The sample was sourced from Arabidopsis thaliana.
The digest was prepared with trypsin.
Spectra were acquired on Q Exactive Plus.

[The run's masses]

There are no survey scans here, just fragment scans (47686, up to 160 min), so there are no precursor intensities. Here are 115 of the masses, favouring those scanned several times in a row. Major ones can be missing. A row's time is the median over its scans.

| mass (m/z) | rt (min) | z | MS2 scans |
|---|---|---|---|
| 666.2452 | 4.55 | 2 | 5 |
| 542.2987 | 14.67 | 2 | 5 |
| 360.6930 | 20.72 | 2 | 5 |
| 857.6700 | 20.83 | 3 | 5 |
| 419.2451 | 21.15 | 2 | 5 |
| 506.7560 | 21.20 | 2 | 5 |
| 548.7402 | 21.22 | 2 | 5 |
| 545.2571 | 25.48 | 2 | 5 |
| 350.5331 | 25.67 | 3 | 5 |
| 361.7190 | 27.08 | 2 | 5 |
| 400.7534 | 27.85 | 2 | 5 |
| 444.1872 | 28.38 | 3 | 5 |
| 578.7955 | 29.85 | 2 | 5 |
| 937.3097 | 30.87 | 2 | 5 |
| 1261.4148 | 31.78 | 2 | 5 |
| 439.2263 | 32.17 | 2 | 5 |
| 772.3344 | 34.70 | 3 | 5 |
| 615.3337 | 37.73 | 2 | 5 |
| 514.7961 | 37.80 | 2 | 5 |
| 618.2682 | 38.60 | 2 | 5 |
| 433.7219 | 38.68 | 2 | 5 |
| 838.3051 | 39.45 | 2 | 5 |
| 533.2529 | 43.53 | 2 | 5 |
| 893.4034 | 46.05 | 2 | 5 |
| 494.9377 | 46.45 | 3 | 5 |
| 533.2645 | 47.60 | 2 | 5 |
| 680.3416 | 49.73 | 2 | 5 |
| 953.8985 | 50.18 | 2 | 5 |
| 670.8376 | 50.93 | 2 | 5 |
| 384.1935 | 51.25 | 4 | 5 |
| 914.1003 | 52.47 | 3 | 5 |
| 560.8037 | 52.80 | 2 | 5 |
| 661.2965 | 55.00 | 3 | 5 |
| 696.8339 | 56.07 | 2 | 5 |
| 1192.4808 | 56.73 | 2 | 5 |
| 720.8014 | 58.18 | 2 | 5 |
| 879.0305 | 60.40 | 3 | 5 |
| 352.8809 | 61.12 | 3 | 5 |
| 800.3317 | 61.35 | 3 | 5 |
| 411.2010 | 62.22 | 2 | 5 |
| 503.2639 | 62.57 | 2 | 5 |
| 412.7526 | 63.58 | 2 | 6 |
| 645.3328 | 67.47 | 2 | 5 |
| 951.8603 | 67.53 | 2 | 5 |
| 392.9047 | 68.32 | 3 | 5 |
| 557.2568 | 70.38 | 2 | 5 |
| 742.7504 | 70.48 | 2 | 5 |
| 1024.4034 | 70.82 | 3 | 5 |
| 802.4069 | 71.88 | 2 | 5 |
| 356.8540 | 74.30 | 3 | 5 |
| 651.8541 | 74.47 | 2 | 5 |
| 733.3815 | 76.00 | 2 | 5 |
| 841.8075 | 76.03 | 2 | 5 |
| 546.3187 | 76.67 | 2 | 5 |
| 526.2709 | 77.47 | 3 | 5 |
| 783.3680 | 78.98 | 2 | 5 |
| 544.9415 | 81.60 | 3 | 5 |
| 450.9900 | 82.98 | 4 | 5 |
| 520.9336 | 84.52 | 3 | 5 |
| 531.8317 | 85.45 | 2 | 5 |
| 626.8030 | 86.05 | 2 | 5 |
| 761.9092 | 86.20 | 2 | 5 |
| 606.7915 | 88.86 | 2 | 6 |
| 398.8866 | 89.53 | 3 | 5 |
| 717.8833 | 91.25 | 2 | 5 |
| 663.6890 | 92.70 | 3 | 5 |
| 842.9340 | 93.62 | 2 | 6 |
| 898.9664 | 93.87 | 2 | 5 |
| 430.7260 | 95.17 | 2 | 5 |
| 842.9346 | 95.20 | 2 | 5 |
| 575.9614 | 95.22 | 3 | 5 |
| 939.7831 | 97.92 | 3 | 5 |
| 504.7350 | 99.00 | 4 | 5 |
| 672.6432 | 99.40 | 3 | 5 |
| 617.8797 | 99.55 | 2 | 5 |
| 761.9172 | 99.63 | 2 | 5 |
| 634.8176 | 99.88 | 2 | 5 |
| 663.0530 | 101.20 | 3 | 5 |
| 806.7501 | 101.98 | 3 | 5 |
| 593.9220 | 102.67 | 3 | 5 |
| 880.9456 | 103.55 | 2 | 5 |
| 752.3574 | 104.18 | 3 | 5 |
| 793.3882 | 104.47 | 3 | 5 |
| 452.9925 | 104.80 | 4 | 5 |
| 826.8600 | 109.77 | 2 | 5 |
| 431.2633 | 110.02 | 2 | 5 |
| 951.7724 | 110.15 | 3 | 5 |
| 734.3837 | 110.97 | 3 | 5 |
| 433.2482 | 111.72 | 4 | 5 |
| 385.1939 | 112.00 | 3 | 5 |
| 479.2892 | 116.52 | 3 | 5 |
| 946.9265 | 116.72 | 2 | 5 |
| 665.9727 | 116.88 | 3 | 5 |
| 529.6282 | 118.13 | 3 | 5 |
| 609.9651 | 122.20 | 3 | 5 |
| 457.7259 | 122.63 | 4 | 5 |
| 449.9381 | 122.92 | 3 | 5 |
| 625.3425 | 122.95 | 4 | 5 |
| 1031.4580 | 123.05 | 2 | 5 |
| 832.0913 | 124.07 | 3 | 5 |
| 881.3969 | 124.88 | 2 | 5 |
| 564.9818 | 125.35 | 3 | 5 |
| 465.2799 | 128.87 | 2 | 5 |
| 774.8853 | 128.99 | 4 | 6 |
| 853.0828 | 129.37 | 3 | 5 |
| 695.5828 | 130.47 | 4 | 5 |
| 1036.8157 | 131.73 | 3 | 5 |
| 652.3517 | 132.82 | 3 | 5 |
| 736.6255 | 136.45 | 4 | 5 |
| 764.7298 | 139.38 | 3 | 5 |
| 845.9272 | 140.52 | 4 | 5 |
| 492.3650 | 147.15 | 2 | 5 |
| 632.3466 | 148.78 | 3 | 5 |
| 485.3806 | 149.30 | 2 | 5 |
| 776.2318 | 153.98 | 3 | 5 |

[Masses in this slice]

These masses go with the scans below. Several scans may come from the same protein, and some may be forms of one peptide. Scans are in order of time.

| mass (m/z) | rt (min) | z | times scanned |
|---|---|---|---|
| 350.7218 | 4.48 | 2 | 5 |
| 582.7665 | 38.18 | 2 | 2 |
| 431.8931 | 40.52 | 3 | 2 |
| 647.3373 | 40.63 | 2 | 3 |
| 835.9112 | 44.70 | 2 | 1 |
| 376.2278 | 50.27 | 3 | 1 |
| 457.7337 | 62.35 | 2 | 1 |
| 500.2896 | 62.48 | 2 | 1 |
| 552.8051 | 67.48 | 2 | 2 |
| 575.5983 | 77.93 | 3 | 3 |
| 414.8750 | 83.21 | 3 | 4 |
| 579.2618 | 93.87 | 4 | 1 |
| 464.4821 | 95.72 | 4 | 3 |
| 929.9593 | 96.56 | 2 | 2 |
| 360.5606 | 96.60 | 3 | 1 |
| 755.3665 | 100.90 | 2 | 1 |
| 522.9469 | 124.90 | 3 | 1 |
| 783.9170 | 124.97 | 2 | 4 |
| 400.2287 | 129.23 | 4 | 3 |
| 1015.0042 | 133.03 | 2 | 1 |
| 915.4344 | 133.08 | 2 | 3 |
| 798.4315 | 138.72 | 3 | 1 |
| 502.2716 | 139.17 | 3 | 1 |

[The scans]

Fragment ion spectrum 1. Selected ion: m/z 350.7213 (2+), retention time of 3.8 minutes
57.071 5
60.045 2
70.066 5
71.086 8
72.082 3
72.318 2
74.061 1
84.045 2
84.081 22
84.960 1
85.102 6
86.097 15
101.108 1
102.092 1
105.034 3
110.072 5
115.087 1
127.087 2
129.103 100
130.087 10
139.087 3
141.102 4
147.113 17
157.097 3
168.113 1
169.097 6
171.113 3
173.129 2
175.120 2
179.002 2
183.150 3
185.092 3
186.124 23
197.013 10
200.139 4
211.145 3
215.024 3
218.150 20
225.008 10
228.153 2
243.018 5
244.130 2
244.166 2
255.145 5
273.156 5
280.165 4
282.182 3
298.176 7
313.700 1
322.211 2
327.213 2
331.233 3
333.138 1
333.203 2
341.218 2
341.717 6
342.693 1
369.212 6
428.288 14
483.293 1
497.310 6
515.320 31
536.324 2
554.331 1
Putative peptide: GKSPIAK (prob. 99%)
Source protein: Chloroplast stem-loop binding protein of 41 kDa b, chloroplastic (CSP41B, Q9SA52)
Interpreted peaks: 147.113 [y1], 218.150 [y2], 331.233 [y3], 428.288 [y4], 515.320 [y5], 322.211 [y6 2+], 186.124 [b2], 273.156 [b3], 483.293 [b5], 554.331 [b6], 129.103 [y1-H2O], 130.087 [y1-NH3], 200.139 [y2-H2O], 497.310 [y5-H2O], 313.700 [y6-NH3 2+], 168.113 [b2-H2O], 169.097 [b2-NH3], 255.145 [b3-H2O], 536.324 [b6-H2O], 341.717 [parent-H2O 2+], 280.165 [SPI-H2O internal], 282.182 [PIA internal], 298.176 [SPI internal], 369.212 [SPIA internal], 60.045 [imm(S)], 70.066 [imm(P)], 84.081 [imm(K-NH3)], 86.097 [imm(L/I)], 101.108 [imm(K)]

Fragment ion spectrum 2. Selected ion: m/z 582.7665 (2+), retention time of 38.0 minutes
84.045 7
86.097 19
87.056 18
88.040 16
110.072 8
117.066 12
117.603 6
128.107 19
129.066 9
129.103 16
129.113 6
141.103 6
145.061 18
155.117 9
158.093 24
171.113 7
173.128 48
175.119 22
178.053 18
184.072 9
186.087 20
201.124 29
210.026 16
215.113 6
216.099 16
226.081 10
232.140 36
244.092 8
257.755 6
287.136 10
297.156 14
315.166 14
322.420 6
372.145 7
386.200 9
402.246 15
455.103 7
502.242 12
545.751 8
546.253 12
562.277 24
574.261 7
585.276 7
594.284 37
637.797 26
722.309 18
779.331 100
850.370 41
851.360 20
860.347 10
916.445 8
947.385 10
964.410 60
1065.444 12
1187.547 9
Putative peptide: VTNAGC(cam)C(cam)GIGR (prob. 99%)
Source protein: GDSL esterase/lipase At1g29670 (At1g29670, Q9C7N4)
Interpreted peaks: 175.119 [y1], 232.140 [y2], 402.246 [y4], 562.277 [y5], 722.309 [y6], 779.331 [y7], 850.370 [y8], 964.410 [y9], 201.124 [b2], 315.166 [b3], 386.200 [b4], 158.093 [y1-NH3], 215.113 [y2-NH3], 947.385 [y9-NH3], 297.156 [b3-H2O], 173.128 [a2], 129.066 [AG internal], 171.113 [GI internal], 186.087 [NA internal], 216.099 [TN internal], 287.136 [TNA internal], 86.097 [imm(L/I)], 87.056 [imm(N)], 129.113 [imm(R)]

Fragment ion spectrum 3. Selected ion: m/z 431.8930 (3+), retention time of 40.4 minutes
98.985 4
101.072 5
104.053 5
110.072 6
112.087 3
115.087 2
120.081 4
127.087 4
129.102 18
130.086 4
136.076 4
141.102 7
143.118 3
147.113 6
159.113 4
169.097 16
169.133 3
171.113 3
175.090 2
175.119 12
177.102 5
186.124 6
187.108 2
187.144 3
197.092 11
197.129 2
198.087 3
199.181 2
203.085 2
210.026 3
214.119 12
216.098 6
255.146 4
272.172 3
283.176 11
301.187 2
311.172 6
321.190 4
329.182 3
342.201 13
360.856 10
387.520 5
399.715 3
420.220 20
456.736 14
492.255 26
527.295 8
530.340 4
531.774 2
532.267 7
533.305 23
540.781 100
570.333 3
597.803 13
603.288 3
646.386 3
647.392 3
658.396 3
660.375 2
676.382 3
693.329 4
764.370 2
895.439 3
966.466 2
Putative peptide: VNPANDRPSAPR (prob. 99%)
Source protein: Glycine-rich RNA-binding protein 2, mitochondrial (RBG2, Q9SVM8)
Interpreted peaks: 175.119 [y1], 272.172 [y2], 527.295 [y5], 342.201 [y6 2+], 399.715 [y7 2+], 456.736 [y8 2+], 492.255 [y9 2+], 540.781 [y10 2+], 360.856 [y10 3+], 597.803 [y11 2+], 214.119 [b2], 311.172 [b3], 255.146 [y2-NH3], 895.439 [y8-NH3], 531.774 [y10-H2O 2+], 532.267 [y10-NH3 2+], 197.092 [b2-NH3], 186.124 [a2], 283.176 [a3], 141.102 [PA-CO internal], 169.097 [PA internal], 112.087 [imm(R-NH3)]

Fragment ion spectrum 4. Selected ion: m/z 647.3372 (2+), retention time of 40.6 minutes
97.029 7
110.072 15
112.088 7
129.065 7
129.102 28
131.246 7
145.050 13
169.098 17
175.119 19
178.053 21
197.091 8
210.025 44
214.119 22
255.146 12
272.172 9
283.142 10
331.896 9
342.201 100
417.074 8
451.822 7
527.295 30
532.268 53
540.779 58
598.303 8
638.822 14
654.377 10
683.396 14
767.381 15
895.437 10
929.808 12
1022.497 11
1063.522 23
The same neutral mass as scan 3, at another charge and at about the same time. The peaks in common include that scan's b2, y1, y2, y5, y6 2+ and y10 2+.
Putative peptide: VNPANDRPSAPR (prob. 90%)
Source protein: Glycine-rich RNA-binding protein 2, mitochondrial (RBG2, Q9SVM8)
Interpreted peaks: 175.119 [y1], 272.172 [y2], 527.295 [y5], 683.396 [y6], 342.201 [y6 2+], 540.779 [y10 2+], 214.119 [b2], 767.381 [b7], 1022.497 [b10], 255.146 [y2-NH3], 895.437 [y8-NH3], 1063.522 [y10-NH3], 532.268 [y10-NH3 2+], 197.091 [b2-NH3], 638.822 [parent-NH3 2+], 169.098 [PA internal], 283.142 [NPA internal], 112.088 [imm(R-NH3)]

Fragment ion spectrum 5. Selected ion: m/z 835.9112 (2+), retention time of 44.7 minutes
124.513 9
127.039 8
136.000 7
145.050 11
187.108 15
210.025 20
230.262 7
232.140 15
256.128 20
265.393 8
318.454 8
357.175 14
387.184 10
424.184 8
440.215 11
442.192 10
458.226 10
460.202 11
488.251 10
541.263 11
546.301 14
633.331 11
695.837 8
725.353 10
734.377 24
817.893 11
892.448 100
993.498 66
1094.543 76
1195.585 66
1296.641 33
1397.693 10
Putative peptide: VSSTTTTTGTTSSNLGR (prob. 99%)
Source protein: Uncharacterized protein (AXX17_At4g18860, A0A178V2Y5)
Interpreted peaks: 232.140 [y2], 546.301 [y5], 633.331 [y6], 734.377 [y7], 892.448 [y9], 993.498 [y10], 1094.543 [y11], 1195.585 [y12], 1296.641 [y13], 1397.693 [y14], 187.108 [b2], 488.251 [y10-H2O 2+], 256.128 [b3-H2O], 357.175 [b4-H2O], 458.226 [b5-H2O]

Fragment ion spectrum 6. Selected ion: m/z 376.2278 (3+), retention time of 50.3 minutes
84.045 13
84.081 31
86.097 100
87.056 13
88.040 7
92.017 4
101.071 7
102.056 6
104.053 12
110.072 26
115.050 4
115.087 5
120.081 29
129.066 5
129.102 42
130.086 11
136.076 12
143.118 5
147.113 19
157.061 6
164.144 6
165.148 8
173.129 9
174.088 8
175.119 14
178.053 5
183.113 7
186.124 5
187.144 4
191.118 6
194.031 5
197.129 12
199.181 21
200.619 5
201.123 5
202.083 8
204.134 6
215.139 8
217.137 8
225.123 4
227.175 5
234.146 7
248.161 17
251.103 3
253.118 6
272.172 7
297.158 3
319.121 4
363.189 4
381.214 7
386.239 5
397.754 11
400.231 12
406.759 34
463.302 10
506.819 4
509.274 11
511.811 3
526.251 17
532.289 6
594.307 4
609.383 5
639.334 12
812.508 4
Putative peptide: NSIGIRPGKGK (prob. 99%)
Source protein: Large ribosomal subunit protein uL4y (RPL4D, P49691) (or a close relative)
Interpreted peaks: 147.113 [y1], 204.134 [y2], 812.508 [y8], 406.759 [y8 2+], 463.302 [y9 2+], 506.819 [y10 2+], 202.083 [b2], 129.102 [y1-H2O], 130.086 [y1-NH3], 186.124 [y2-H2O], 297.158 [b3-H2O], 87.056 [a1], 174.088 [a2], 84.081 [imm(K-NH3)], 86.097 [imm(L/I)]

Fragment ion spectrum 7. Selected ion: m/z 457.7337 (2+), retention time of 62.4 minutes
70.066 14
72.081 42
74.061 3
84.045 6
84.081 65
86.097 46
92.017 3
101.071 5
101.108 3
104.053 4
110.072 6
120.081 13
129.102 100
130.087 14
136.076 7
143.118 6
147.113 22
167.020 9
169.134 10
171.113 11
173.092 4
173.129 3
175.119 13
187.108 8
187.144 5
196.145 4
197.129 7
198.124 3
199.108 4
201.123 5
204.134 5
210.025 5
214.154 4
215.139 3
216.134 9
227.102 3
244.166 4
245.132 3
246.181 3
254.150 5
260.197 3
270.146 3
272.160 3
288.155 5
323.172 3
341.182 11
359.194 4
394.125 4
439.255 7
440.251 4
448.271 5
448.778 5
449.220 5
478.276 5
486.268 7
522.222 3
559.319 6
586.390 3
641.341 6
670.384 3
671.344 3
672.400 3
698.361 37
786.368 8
Putative peptide: KDYDFVK (prob. 99%)
Source protein: Chloroplast stem-loop binding protein of 41 kDa b, chloroplastic (CSP41B, Q9SA52)
Interpreted peaks: 147.113 [y1], 246.181 [y2], 671.344 [y5], 786.368 [y6], 522.222 [b4], 129.102 [y1-H2O], 130.087 [y1-NH3], 227.102 [b2-NH3], 101.108 [a1], 216.134 [a2], 449.220 [parent-NH3 2+], 394.125 [DYD internal], 72.081 [imm(V)], 84.081 [imm(K-NH3)], 120.081 [imm(F)], 136.076 [imm(Y)]

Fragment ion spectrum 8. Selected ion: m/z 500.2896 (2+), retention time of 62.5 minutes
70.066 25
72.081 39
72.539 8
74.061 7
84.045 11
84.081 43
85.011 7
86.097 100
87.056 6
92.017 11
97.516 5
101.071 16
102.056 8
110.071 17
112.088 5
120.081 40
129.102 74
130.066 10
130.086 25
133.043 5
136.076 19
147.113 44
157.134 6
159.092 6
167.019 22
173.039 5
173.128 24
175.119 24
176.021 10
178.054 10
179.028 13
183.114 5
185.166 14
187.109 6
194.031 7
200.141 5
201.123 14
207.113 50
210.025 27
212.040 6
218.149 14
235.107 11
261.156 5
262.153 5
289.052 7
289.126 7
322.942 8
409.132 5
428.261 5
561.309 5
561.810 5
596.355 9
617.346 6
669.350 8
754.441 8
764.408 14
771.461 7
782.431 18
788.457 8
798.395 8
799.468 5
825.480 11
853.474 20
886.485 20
Putative peptide: ISARPAWAK (prob. 99%)
Source protein: Glutathione S-transferase F8, chloroplastic (GSTF8, Q96266)
Interpreted peaks: 147.113 [y1], 218.149 [y2], 886.485 [y8], 201.123 [b2], 428.261 [b4], 596.355 [b6], 782.431 [b7], 853.474 [b8], 129.102 [y1-H2O], 130.086 [y1-NH3], 200.141 [y2-H2O], 183.114 [b2-H2O], 173.128 [a2], 754.441 [a7], 70.066 [imm(P)], 84.081 [imm(K-NH3)], 86.097 [imm(L/I)], 112.088 [imm(R-NH3)], 159.092 [imm(W)]

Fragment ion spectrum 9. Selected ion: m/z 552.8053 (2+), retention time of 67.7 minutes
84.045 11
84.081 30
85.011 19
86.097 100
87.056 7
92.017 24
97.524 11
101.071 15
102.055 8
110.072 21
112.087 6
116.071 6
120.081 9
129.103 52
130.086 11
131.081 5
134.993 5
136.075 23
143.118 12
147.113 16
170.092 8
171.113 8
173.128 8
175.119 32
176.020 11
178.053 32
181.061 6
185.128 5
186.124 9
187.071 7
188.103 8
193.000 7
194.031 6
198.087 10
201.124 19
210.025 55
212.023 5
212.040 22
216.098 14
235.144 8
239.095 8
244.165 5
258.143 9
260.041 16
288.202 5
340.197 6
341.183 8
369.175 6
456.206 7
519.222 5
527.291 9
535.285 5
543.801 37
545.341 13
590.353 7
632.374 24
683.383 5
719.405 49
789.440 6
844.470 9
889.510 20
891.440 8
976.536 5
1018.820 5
Putative peptide: QSGLSSGSLIR (prob. 99%)
Source protein: Snurportin-1 (At4g24880, Q93ZD6)
Interpreted peaks: 175.119 [y1], 288.202 [y2], 545.341 [y5], 632.374 [y6], 719.405 [y7], 889.510 [y9], 976.536 [y10], 216.098 [b2], 198.087 [b2-H2O], 369.175 [b4-NH3], 456.206 [b5-NH3], 101.071 [a1], 188.103 [a2], 543.801 [parent-H2O 2+], 258.143 [SGL internal], 84.045 [imm(Q-NH3)], 86.097 [imm(L/I)], 112.087 [imm(R-NH3)]

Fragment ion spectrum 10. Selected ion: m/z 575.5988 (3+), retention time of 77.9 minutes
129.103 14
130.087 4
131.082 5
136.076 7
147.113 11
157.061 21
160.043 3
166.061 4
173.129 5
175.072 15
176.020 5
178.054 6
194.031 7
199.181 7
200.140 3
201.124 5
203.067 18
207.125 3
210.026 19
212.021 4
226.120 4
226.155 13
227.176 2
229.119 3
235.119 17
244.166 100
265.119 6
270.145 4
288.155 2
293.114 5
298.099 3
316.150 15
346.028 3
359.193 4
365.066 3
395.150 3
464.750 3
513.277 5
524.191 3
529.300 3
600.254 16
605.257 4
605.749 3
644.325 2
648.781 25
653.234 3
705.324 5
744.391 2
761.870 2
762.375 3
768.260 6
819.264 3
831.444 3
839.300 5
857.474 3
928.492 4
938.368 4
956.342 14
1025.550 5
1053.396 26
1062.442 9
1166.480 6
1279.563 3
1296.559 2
Putative peptide: SDILPHC(cam)EEDAVDPK (prob. 99%)
Source protein: Chloroplast stem-loop binding protein of 41 kDa b, chloroplastic (CSP41B, Q9SA52)
Interpreted peaks: 147.113 [y1], 244.166 [y2], 359.193 [y3], 529.300 [y5], 644.325 [y6], 1062.442 [y9], 600.254 [y10 2+], 1296.559 [y11], 648.781 [y11 2+], 705.324 [y12 2+], 761.870 [y13 2+], 203.067 [b2], 316.150 [b3], 129.103 [y1-H2O], 130.087 [y1-NH3], 226.155 [y2-H2O], 175.072 [a2], 288.155 [a3], 199.181 [IL-CO internal], 201.124 [DI-CO internal], 207.125 [PH-CO internal], 227.176 [IL internal], 229.119 [DI internal], 235.119 [PH internal], 298.099 [HC(cam) internal], 395.150 [PHC(cam) internal], 524.191 [PHC(cam)E internal], 653.234 [PHC(cam)EE internal], 768.260 [PHC(cam)EED internal], 762.375 [y13 2+ isotope]

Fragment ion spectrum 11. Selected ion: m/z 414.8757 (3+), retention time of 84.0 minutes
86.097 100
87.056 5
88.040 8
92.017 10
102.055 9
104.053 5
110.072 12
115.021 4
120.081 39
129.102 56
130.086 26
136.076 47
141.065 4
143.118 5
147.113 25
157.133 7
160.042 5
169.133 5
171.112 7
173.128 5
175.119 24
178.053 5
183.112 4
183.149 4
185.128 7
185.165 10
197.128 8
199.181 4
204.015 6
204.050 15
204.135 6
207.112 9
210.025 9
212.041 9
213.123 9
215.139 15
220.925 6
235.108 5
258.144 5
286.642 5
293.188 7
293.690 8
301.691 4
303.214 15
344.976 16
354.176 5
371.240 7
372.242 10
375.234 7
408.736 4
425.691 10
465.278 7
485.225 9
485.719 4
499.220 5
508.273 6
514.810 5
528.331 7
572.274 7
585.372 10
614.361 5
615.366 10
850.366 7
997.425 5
Putative peptide: GDRKDYDFVK (prob. 99%)
Source protein: Chloroplast stem-loop binding protein of 41 kDa b, chloroplastic (CSP41B, Q9SA52)
Interpreted peaks: 147.113 [y1], 197.128 [y3 2+], 508.273 [y4], 572.274 [b5], 286.642 [b5 2+], 850.366 [b7], 425.691 [b7 2+], 997.425 [b8], 499.220 [b8 2+], 129.102 [y1-H2O], 130.086 [y1-NH3], 88.040 [imm(D)], 120.081 [imm(F)], 136.076 [imm(Y)]

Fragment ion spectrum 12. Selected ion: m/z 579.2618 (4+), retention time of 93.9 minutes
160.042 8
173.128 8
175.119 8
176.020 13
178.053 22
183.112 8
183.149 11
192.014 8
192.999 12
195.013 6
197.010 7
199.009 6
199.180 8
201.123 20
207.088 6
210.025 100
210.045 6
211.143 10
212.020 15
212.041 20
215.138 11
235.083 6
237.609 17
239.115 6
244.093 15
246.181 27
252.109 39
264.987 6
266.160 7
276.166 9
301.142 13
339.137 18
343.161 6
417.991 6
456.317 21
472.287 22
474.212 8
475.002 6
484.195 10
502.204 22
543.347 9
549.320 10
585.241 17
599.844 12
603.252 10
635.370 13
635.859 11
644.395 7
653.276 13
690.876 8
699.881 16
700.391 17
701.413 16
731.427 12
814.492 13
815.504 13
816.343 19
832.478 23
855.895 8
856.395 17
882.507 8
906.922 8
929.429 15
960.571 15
Putative peptide: none found

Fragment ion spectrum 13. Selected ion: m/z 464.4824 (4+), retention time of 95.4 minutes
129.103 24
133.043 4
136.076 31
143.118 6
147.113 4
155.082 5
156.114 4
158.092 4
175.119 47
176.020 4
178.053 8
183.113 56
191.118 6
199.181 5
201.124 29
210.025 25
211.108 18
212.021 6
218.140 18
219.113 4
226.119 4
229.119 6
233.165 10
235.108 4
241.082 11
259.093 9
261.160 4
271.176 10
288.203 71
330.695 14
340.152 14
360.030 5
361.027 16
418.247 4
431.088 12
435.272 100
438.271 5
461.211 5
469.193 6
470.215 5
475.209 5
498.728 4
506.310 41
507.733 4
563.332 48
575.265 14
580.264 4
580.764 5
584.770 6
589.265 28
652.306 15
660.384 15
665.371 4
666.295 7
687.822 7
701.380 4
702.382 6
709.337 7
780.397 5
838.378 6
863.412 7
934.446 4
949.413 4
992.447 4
Putative peptide: EVEEC(cam)KKEYPGAFIR (prob. 99%)
Source protein: Ribulose bisphosphate carboxylase small subunit 2B, chloroplastic (RBCS-2B, P10797) (or a close relative)
Interpreted peaks: 175.119 [y1], 288.203 [y2], 435.272 [y3], 218.140 [y3 2+], 506.310 [y4], 563.332 [y5], 660.384 [y6], 330.695 [y6 2+], 229.119 [b2], 158.092 [y1-NH3], 271.176 [y2-NH3], 418.247 [y3-NH3], 211.108 [b2-H2O], 340.152 [b3-H2O], 469.193 [b4-H2O], 507.733 [b8-H2O 2+], 589.265 [b9-H2O 2+], 666.295 [b11-H2O 2+], 201.124 [a2], 155.082 [PG internal], 191.118 [AF-CO internal], 219.113 [AF internal], 226.119 [PGA internal], 233.165 [FI-CO internal], 241.082 [EE-H2O internal], 259.093 [EE internal], 261.160 [FI internal], 133.043 [imm(C(cam))], 136.076 [imm(Y)]

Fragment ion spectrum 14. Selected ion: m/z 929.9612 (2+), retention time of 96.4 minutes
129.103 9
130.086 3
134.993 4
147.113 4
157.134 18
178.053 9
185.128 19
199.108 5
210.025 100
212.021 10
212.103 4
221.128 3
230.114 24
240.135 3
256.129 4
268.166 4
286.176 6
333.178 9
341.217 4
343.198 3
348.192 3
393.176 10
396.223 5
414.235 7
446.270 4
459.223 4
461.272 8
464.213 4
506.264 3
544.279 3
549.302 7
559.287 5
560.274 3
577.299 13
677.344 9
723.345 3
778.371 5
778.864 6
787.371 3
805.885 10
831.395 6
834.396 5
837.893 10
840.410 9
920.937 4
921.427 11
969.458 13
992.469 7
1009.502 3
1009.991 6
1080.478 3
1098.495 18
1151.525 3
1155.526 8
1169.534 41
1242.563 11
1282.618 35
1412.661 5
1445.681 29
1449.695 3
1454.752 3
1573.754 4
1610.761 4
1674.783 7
Putative peptide: AITQYLAEEYSEKGEK (prob. 99%)
Source protein: Glutathione S-transferase F8, chloroplastic (GSTF8, Q96266)
Interpreted peaks: 147.113 [y1], 333.178 [y3], 461.272 [y4], 677.344 [y6], 840.410 [y7], 969.458 [y8], 1098.495 [y9], 1169.534 [y10], 1282.618 [y11], 1445.681 [y12], 723.345 [y12 2+], 1573.754 [y13], 787.371 [y13 2+], 1674.783 [y14], 837.893 [y14 2+], 185.128 [b2], 286.176 [b3], 414.235 [b4], 577.299 [b5], 129.103 [y1-H2O], 130.086 [y1-NH3], 1080.478 [y9-H2O], 1151.525 [y10-H2O], 778.371 [y13-H2O 2+], 778.864 [y13-NH3 2+], 268.166 [b3-H2O], 396.223 [b4-H2O], 559.287 [b5-H2O], 560.274 [b5-NH3], 157.134 [a2], 549.302 [a5], 212.103 [TQ-H2O internal], 230.114 [TQ internal], 343.198 [ITQ internal], 348.192 [YLA internal], 393.176 [TQY internal], 506.264 [ITQY internal]
Looks chimeric with: FTPTGLSYASGSEDGTIR/2 at m/z 929.94, with 446.270 [y4], 834.396 [y8], 921.427 [y9], 992.469 [y10], 1155.526 [y11], 1242.563 [y12], 1412.661 [y14], 1610.761 [y16]

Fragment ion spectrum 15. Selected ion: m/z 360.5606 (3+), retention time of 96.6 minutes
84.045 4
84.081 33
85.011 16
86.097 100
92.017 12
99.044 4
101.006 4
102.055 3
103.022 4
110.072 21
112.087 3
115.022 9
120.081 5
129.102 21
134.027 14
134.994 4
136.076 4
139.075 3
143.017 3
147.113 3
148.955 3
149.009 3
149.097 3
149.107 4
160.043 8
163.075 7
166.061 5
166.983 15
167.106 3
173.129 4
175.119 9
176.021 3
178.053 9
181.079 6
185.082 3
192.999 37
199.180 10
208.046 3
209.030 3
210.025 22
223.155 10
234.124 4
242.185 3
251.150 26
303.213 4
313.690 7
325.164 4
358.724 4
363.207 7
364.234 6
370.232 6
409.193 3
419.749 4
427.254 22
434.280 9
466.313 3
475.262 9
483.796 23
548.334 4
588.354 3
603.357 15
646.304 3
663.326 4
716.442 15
Putative peptide: ILHLKGDRK (prob. 99%)
Source protein: Chloroplast stem-loop binding protein of 41 kDa b, chloroplastic (CSP41B, Q9SA52)
Interpreted peaks: 147.113 [y1], 303.213 [y2], 475.262 [y4], 603.357 [y5], 716.442 [y6], 358.724 [y6 2+], 427.254 [y7 2+], 483.796 [y8 2+], 364.234 [b3], 129.102 [y1-H2O], 199.180 [a2], 84.081 [imm(K-NH3)], 86.097 [imm(L/I)], 110.072 [imm(H)], 112.087 [imm(R-NH3)]

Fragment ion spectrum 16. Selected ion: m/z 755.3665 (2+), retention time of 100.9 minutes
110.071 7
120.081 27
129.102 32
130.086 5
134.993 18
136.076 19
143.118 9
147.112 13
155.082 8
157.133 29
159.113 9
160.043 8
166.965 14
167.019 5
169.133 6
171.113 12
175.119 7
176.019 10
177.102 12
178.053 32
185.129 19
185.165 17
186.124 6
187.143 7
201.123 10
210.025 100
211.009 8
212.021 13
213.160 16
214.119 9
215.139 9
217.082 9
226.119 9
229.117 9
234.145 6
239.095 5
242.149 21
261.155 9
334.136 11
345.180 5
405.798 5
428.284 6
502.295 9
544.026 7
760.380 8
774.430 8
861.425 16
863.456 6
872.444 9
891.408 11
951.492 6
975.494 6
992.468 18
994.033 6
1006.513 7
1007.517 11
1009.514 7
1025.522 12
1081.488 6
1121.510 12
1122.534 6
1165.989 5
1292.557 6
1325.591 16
Putative peptide: ALGFEMTEEQINK (prob. 99%)
Source protein: Probable calcium-binding protein CML20 (CML20, O82659)
Interpreted peaks: 147.112 [y1], 261.155 [y2], 502.295 [y4], 760.380 [y6], 861.425 [y7], 992.468 [y8], 1121.510 [y9], 1325.591 [y11], 185.129 [b2], 242.149 [b3], 129.102 [y1-H2O], 130.086 [y1-NH3], 157.133 [a2], 334.136 [GFE internal], 120.081 [imm(F)]

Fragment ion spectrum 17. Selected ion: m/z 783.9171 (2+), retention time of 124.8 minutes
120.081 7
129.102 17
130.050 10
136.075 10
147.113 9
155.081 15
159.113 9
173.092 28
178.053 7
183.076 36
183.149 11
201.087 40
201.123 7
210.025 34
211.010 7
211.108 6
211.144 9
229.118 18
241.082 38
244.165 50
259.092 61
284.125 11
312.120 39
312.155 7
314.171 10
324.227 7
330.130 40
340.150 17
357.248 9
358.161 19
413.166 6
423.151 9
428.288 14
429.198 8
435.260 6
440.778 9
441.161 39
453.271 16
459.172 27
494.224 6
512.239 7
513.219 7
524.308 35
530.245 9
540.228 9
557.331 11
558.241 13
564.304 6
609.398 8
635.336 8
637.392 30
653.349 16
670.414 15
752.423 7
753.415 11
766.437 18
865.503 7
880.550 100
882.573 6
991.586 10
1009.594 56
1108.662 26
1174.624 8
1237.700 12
Putative peptide: EAEEVEPILEALPK (prob. 99%)
Source protein: Chloroplast stem-loop binding protein of 41 kDa b, chloroplastic (CSP41B, Q9SA52)
Interpreted peaks: 147.113 [y1], 244.165 [y2], 357.248 [y3], 428.288 [y4], 557.331 [y5], 670.414 [y6], 880.550 [y8], 440.778 [y8 2+], 1009.594 [y9], 1108.662 [y10], 1237.700 [y11], 201.087 [b2], 330.130 [b3], 459.172 [b4], 558.241 [b5], 129.102 [y1-H2O], 991.586 [y9-H2O], 183.076 [b2-H2O], 312.120 [b3-H2O], 441.161 [b4-H2O], 540.228 [b5-H2O], 173.092 [a2], 530.245 [a5], 183.149 [PI-CO internal], 201.123 [EV-CO internal], 211.108 [EV-H2O internal], 211.144 [PI internal], 229.118 [EV internal], 241.082 [EE-H2O internal], 259.092 [EE internal], 314.171 [LEA internal], 324.227 [PIL internal], 340.150 [EEV-H2O internal], 358.161 [EEV internal], 429.198 [AEEV internal], 453.271 [EPIL internal], 524.308 [PILEA internal], 637.392 [PILEAL internal]

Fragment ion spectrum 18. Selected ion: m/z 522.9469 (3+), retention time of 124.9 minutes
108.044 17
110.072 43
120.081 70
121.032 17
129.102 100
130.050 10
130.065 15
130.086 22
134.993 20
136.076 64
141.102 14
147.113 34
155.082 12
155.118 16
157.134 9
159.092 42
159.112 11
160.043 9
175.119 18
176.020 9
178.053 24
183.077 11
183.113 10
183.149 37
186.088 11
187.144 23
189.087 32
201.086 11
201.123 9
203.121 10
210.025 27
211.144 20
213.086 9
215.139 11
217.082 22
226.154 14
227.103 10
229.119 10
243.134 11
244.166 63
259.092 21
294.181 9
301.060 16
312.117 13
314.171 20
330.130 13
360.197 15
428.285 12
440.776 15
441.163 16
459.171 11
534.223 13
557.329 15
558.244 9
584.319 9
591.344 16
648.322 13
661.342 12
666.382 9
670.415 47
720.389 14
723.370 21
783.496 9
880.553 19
Same neutral mass as scan 17, in a different charge state and at about the same time. Recurring here: that scan's b5, y1, y2, y4, y5, y6, y8 and y8 2+.
Putative peptide: EAEEVEPILEALPK (prob. 99%)
Source protein: Chloroplast stem-loop binding protein of 41 kDa b, chloroplastic (CSP41B, Q9SA52)
Interpreted peaks: 147.113 [y1], 244.166 [y2], 428.285 [y4], 557.329 [y5], 670.415 [y6], 783.496 [y7], 880.553 [y8], 440.776 [y8 2+], 201.086 [b2], 330.130 [b3], 459.171 [b4], 558.244 [b5], 129.102 [y1-H2O], 130.086 [y1-NH3], 226.154 [y2-H2O], 183.077 [b2-H2O], 312.117 [b3-H2O], 441.163 [b4-H2O], 314.171 [LEA internal]

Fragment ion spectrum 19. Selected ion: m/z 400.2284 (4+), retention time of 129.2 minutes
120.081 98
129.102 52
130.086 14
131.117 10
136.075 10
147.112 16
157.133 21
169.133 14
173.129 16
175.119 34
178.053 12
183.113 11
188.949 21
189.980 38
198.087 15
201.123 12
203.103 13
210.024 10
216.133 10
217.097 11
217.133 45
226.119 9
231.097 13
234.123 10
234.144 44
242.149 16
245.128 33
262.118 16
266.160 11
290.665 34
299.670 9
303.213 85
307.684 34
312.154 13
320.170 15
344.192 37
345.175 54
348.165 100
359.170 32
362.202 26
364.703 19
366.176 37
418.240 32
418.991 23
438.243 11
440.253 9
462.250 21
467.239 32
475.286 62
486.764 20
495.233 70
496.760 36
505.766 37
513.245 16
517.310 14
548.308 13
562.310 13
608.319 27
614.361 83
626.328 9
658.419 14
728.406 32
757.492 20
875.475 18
Putative peptide: HKGKLETESLLQSK (prob. 99%)
Source protein: Chloroplast stem-loop binding protein of 41 kDa b, chloroplastic (CSP41B, Q9SA52)
Interpreted peaks: 147.112 [y1], 234.144 [y2], 362.202 [y3], 475.286 [y4], 266.160 [b2], 462.250 [b8 2+], 505.766 [b9 2+], 562.310 [b10 2+], 129.102 [y1-H2O], 130.086 [y1-NH3], 216.133 [y2-H2O], 344.192 [y3-H2O], 345.175 [y3-NH3], 496.760 [b9-H2O 2+]
Looks chimeric with: EVHFLPFNPVDKR/4 at m/z 400.22, with 175.119 [y1], 303.213 [y2], 366.176 [b3], 418.240 [y3], 513.245 [b4], 517.310 [y4], 614.361 [y5], 626.328 [b5], 728.406 [y6], 875.475 [y7]

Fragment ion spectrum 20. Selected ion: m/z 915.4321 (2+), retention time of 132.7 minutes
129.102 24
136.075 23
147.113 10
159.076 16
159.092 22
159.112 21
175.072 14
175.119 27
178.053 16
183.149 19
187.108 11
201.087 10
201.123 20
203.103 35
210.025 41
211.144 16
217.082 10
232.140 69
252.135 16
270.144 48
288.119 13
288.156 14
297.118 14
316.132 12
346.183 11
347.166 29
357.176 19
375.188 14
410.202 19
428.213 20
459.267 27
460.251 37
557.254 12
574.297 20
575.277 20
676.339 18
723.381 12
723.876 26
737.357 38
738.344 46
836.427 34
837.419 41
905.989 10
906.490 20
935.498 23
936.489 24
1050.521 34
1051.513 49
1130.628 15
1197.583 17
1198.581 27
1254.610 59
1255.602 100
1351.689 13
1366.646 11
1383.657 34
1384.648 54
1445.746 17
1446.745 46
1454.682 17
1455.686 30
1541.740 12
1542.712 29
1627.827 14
Putative peptide: SSLSAEGFDVVYDIN(deam)GR (prob. 85%)
Source protein: Chloroplast stem-loop binding protein of 41 kDa b, chloroplastic (CSP41B, Q9SA52)
Interpreted peaks: 175.119 [y1], 232.140 [y2], 347.166 [y3], 460.251 [y4], 738.344 [y6], 837.419 [y7], 936.489 [y8], 1051.513 [y9], 1198.581 [y10], 1384.648 [y12], 1455.686 [y13], 1542.712 [y14], 175.072 [b2], 288.156 [b3], 375.188 [b4], 575.277 [b6], 1255.602 [b12], 1366.646 [y12-H2O], 270.144 [b3-H2O], 357.176 [b4-H2O], 428.213 [b5-H2O], 557.254 [b6-H2O], 159.076 [SA internal], 201.087 [AE internal], 201.123 [SL internal], 288.119 [SAE internal], 136.075 [imm(Y)]

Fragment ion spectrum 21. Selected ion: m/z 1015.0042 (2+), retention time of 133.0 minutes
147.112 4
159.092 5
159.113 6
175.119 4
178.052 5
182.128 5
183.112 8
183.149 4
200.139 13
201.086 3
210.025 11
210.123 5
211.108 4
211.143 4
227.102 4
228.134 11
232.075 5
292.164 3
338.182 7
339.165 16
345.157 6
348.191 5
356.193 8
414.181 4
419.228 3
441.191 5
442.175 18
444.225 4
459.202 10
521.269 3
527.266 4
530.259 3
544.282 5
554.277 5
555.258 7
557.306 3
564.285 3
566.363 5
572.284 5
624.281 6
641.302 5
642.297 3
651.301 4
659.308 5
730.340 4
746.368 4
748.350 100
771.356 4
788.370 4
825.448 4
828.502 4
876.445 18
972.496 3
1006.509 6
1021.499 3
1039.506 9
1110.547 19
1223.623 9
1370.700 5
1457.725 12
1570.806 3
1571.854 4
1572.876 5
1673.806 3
Putative peptide: QVQCISFIAYKPPSFTEA (prob. 99%)
Source protein: Ribulose bisphosphate carboxylase small subunit 2B, chloroplastic (RBCS-2B, P10797) (or a close relative)
Interpreted peaks: 651.301 [y6], 748.350 [y7], 876.445 [y8], 1039.506 [y9], 1110.547 [y10], 1223.623 [y11], 1370.700 [y12], 1457.725 [y13], 1570.806 [y14], 1673.806 [y15], 228.134 [b2], 356.193 [b3], 459.202 [b4], 572.284 [b5], 659.308 [b6], 201.086 [y2-H2O], 730.340 [y7-H2O], 1021.499 [y9-H2O], 210.123 [b2-H2O], 211.108 [b2-NH3], 338.182 [b3-H2O], 339.165 [b3-NH3], 441.191 [b4-H2O], 442.175 [b4-NH3], 554.277 [b5-H2O], 555.258 [b5-NH3], 641.302 [b6-H2O], 642.297 [b6-NH3], 788.370 [b7-H2O], 972.496 [b9-H2O], 200.139 [a2], 1006.509 [parent-NH3 2+], 232.075 [QC internal], 292.164 [YK internal], 345.157 [QCI internal], 348.191 [ISF internal], 419.228 [SFIA internal], 444.225 [VQCI internal], 530.259 [PPSFT internal]

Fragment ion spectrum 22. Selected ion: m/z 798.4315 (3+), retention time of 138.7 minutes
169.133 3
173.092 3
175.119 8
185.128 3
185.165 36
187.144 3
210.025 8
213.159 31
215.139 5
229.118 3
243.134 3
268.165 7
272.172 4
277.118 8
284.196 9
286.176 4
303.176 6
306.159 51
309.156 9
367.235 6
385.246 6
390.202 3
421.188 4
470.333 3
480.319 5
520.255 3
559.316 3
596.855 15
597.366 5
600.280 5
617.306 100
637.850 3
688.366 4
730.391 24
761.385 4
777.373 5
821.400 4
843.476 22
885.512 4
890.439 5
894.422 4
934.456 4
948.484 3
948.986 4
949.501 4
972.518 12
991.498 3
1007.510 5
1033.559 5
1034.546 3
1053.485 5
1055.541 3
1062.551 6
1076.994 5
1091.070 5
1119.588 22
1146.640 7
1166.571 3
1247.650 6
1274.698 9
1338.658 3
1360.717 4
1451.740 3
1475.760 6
Putative peptide: VLATLYEKDLQFELIPVDMR (prob. 99%)
Source protein: Glutathione S-transferase F8, chloroplastic (GSTF8, Q96266)
Interpreted peaks: 175.119 [y1], 306.159 [y2], 421.188 [y3], 520.255 [y4], 617.306 [y5], 309.156 [y5 2+], 730.391 [y6], 843.476 [y7], 972.518 [y8], 1119.588 [y9], 1247.650 [y10], 1360.717 [y11], 1475.760 [y12], 948.484 [y15 2+], 1055.541 [y17 2+], 1091.070 [y18 2+], 213.159 [b2], 284.196 [b3], 385.246 [b4], 1033.559 [b9], 1146.640 [b10], 1274.698 [b11], 637.850 [b11 2+], 600.280 [y5-NH3], 367.235 [b4-H2O], 480.319 [b5-H2O], 185.165 [a2], 173.092 [AT internal], 185.128 [LA internal], 187.144 [TL-CO internal], 215.139 [TL internal], 229.118 [DL internal], 243.134 [EL internal], 268.165 [LAT-H2O internal], 277.118 [FE internal], 286.176 [LAT internal], 390.202 [FEL internal], 948.986 [y15 2+ isotope]

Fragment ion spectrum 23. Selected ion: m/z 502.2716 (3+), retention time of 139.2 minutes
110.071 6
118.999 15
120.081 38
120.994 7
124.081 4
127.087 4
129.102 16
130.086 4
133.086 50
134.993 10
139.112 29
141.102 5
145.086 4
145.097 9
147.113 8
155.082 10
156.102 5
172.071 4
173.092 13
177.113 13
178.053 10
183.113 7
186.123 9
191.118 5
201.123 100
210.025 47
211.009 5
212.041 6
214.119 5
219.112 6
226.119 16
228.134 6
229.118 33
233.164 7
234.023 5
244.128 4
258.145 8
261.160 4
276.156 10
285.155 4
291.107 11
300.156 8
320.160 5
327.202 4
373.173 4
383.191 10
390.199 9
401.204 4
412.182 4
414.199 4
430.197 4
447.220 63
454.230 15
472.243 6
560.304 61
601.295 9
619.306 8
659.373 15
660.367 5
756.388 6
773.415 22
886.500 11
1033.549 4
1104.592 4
Putative peptide: DLATAFLNVLGNEK (prob. 99%)
Source protein: Chloroplast stem-loop binding protein of 41 kDa b, chloroplastic (CSP41B, Q9SA52)
Interpreted peaks: 147.113 [y1], 276.156 [y2], 390.199 [y3], 447.220 [y4], 560.304 [y5], 659.373 [y6], 773.415 [y7], 886.500 [y8], 229.118 [b2], 300.156 [b3], 401.204 [b4], 472.243 [b5], 619.306 [b6], 129.102 [y1-H2O], 130.086 [y1-NH3], 258.145 [y2-H2O], 373.173 [y3-NH3], 430.197 [y4-NH3], 756.388 [y7-NH3], 383.191 [b4-H2O], 454.230 [b5-H2O], 601.295 [b6-H2O], 201.123 [a2], 145.097 [AT-CO internal], 155.082 [AT-H2O internal], 172.071 [GN internal], 173.092 [AT internal], 186.123 [NV-CO internal], 191.118 [AF-CO internal], 214.119 [NV internal], 219.112 [AF internal], 226.119 [ATA-H2O internal], 228.134 [LN internal], 233.164 [FL-CO internal], 244.128 [ATA internal], 261.160 [FL internal], 285.155 [LGN internal], 320.160 [TAF internal], 327.202 [LNV internal], 414.199 [LGNE internal], 120.081 [imm(F)]

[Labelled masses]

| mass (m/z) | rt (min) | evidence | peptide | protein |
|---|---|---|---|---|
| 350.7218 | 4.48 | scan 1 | GKSPIAK | CSP41B |
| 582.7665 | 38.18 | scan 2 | VTNAGC(cam)C(cam)GIGR | At1g29670 |
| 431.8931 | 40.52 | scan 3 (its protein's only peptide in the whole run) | VNPANDRPSAPR | RBG2 (rests on one peptide) |
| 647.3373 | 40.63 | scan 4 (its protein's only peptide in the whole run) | VNPANDRPSAPR | RBG2 (rests on one peptide) |
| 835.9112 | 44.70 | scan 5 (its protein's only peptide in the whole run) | VSSTTTTTGTTSSNLGR | Uncharacterized protein (A0A178V2Y5) (rests on one peptide) |
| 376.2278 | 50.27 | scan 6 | NSIGIRPGKGK | RPL4D (or a close relative) |
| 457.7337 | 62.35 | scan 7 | KDYDFVK | CSP41B |
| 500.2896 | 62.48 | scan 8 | ISARPAWAK | GSTF8 |
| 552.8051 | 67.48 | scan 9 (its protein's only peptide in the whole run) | QSGLSSGSLIR | Snurportin-1 (Q93ZD6) (rests on one peptide) |
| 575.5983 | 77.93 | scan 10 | SDILPHC(cam)EEDAVDPK | CSP41B |
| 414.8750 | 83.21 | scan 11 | GDRKDYDFVK | CSP41B |
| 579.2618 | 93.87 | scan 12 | unknown | - |
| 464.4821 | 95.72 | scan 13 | EVEEC(cam)KKEYPGAFIR | RBCS-2B (or a close relative) |
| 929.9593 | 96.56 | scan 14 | AITQYLAEEYSEKGEK | GSTF8 |
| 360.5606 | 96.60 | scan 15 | ILHLKGDRK | CSP41B |
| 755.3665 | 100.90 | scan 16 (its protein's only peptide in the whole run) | ALGFEMTEEQINK | CML20 (rests on one peptide) |
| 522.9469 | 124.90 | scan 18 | EAEEVEPILEALPK | CSP41B |
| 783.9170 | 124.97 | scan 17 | EAEEVEPILEALPK | CSP41B |
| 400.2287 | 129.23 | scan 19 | HKGKLETESLLQSK | CSP41B |
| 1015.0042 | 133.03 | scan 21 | QVQCISFIAYKPPSFTEA | RBCS-2B (or a close relative) |
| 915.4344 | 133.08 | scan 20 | SSLSAEGFDVVYDIN(deam)GR | CSP41B |
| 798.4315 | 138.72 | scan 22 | VLATLYEKDLQFELIPVDMR | GSTF8 |
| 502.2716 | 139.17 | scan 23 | DLATAFLNVLGNEK | CSP41B |

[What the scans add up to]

- Scans 1, 7, 10, 11, 15, 17, 18, 19, 20 and 23: 9 peptides of Chloroplast stem-loop binding protein of 41 kDa b, chloroplastic (CSP41B, Q9SA52). These scans cover residues 86-92, 109-154, 170-184, 187-200 and 252-265 of its 378 residues.
- Scans 8, 14 and 22: 3 peptides of Glutathione S-transferase F8, chloroplastic (GSTF8, Q96266). These scans cover residues 66-85, 118-133 and 248-256 of its 263 residues.
- Scans 13 and 21: 2 peptides of Ribulose bisphosphate carboxylase small subunit 2B, chloroplastic (RBCS-2B, P10797). These scans cover residues 141-155 and 164-181 of its 181 residues. Each could also come from a close relative.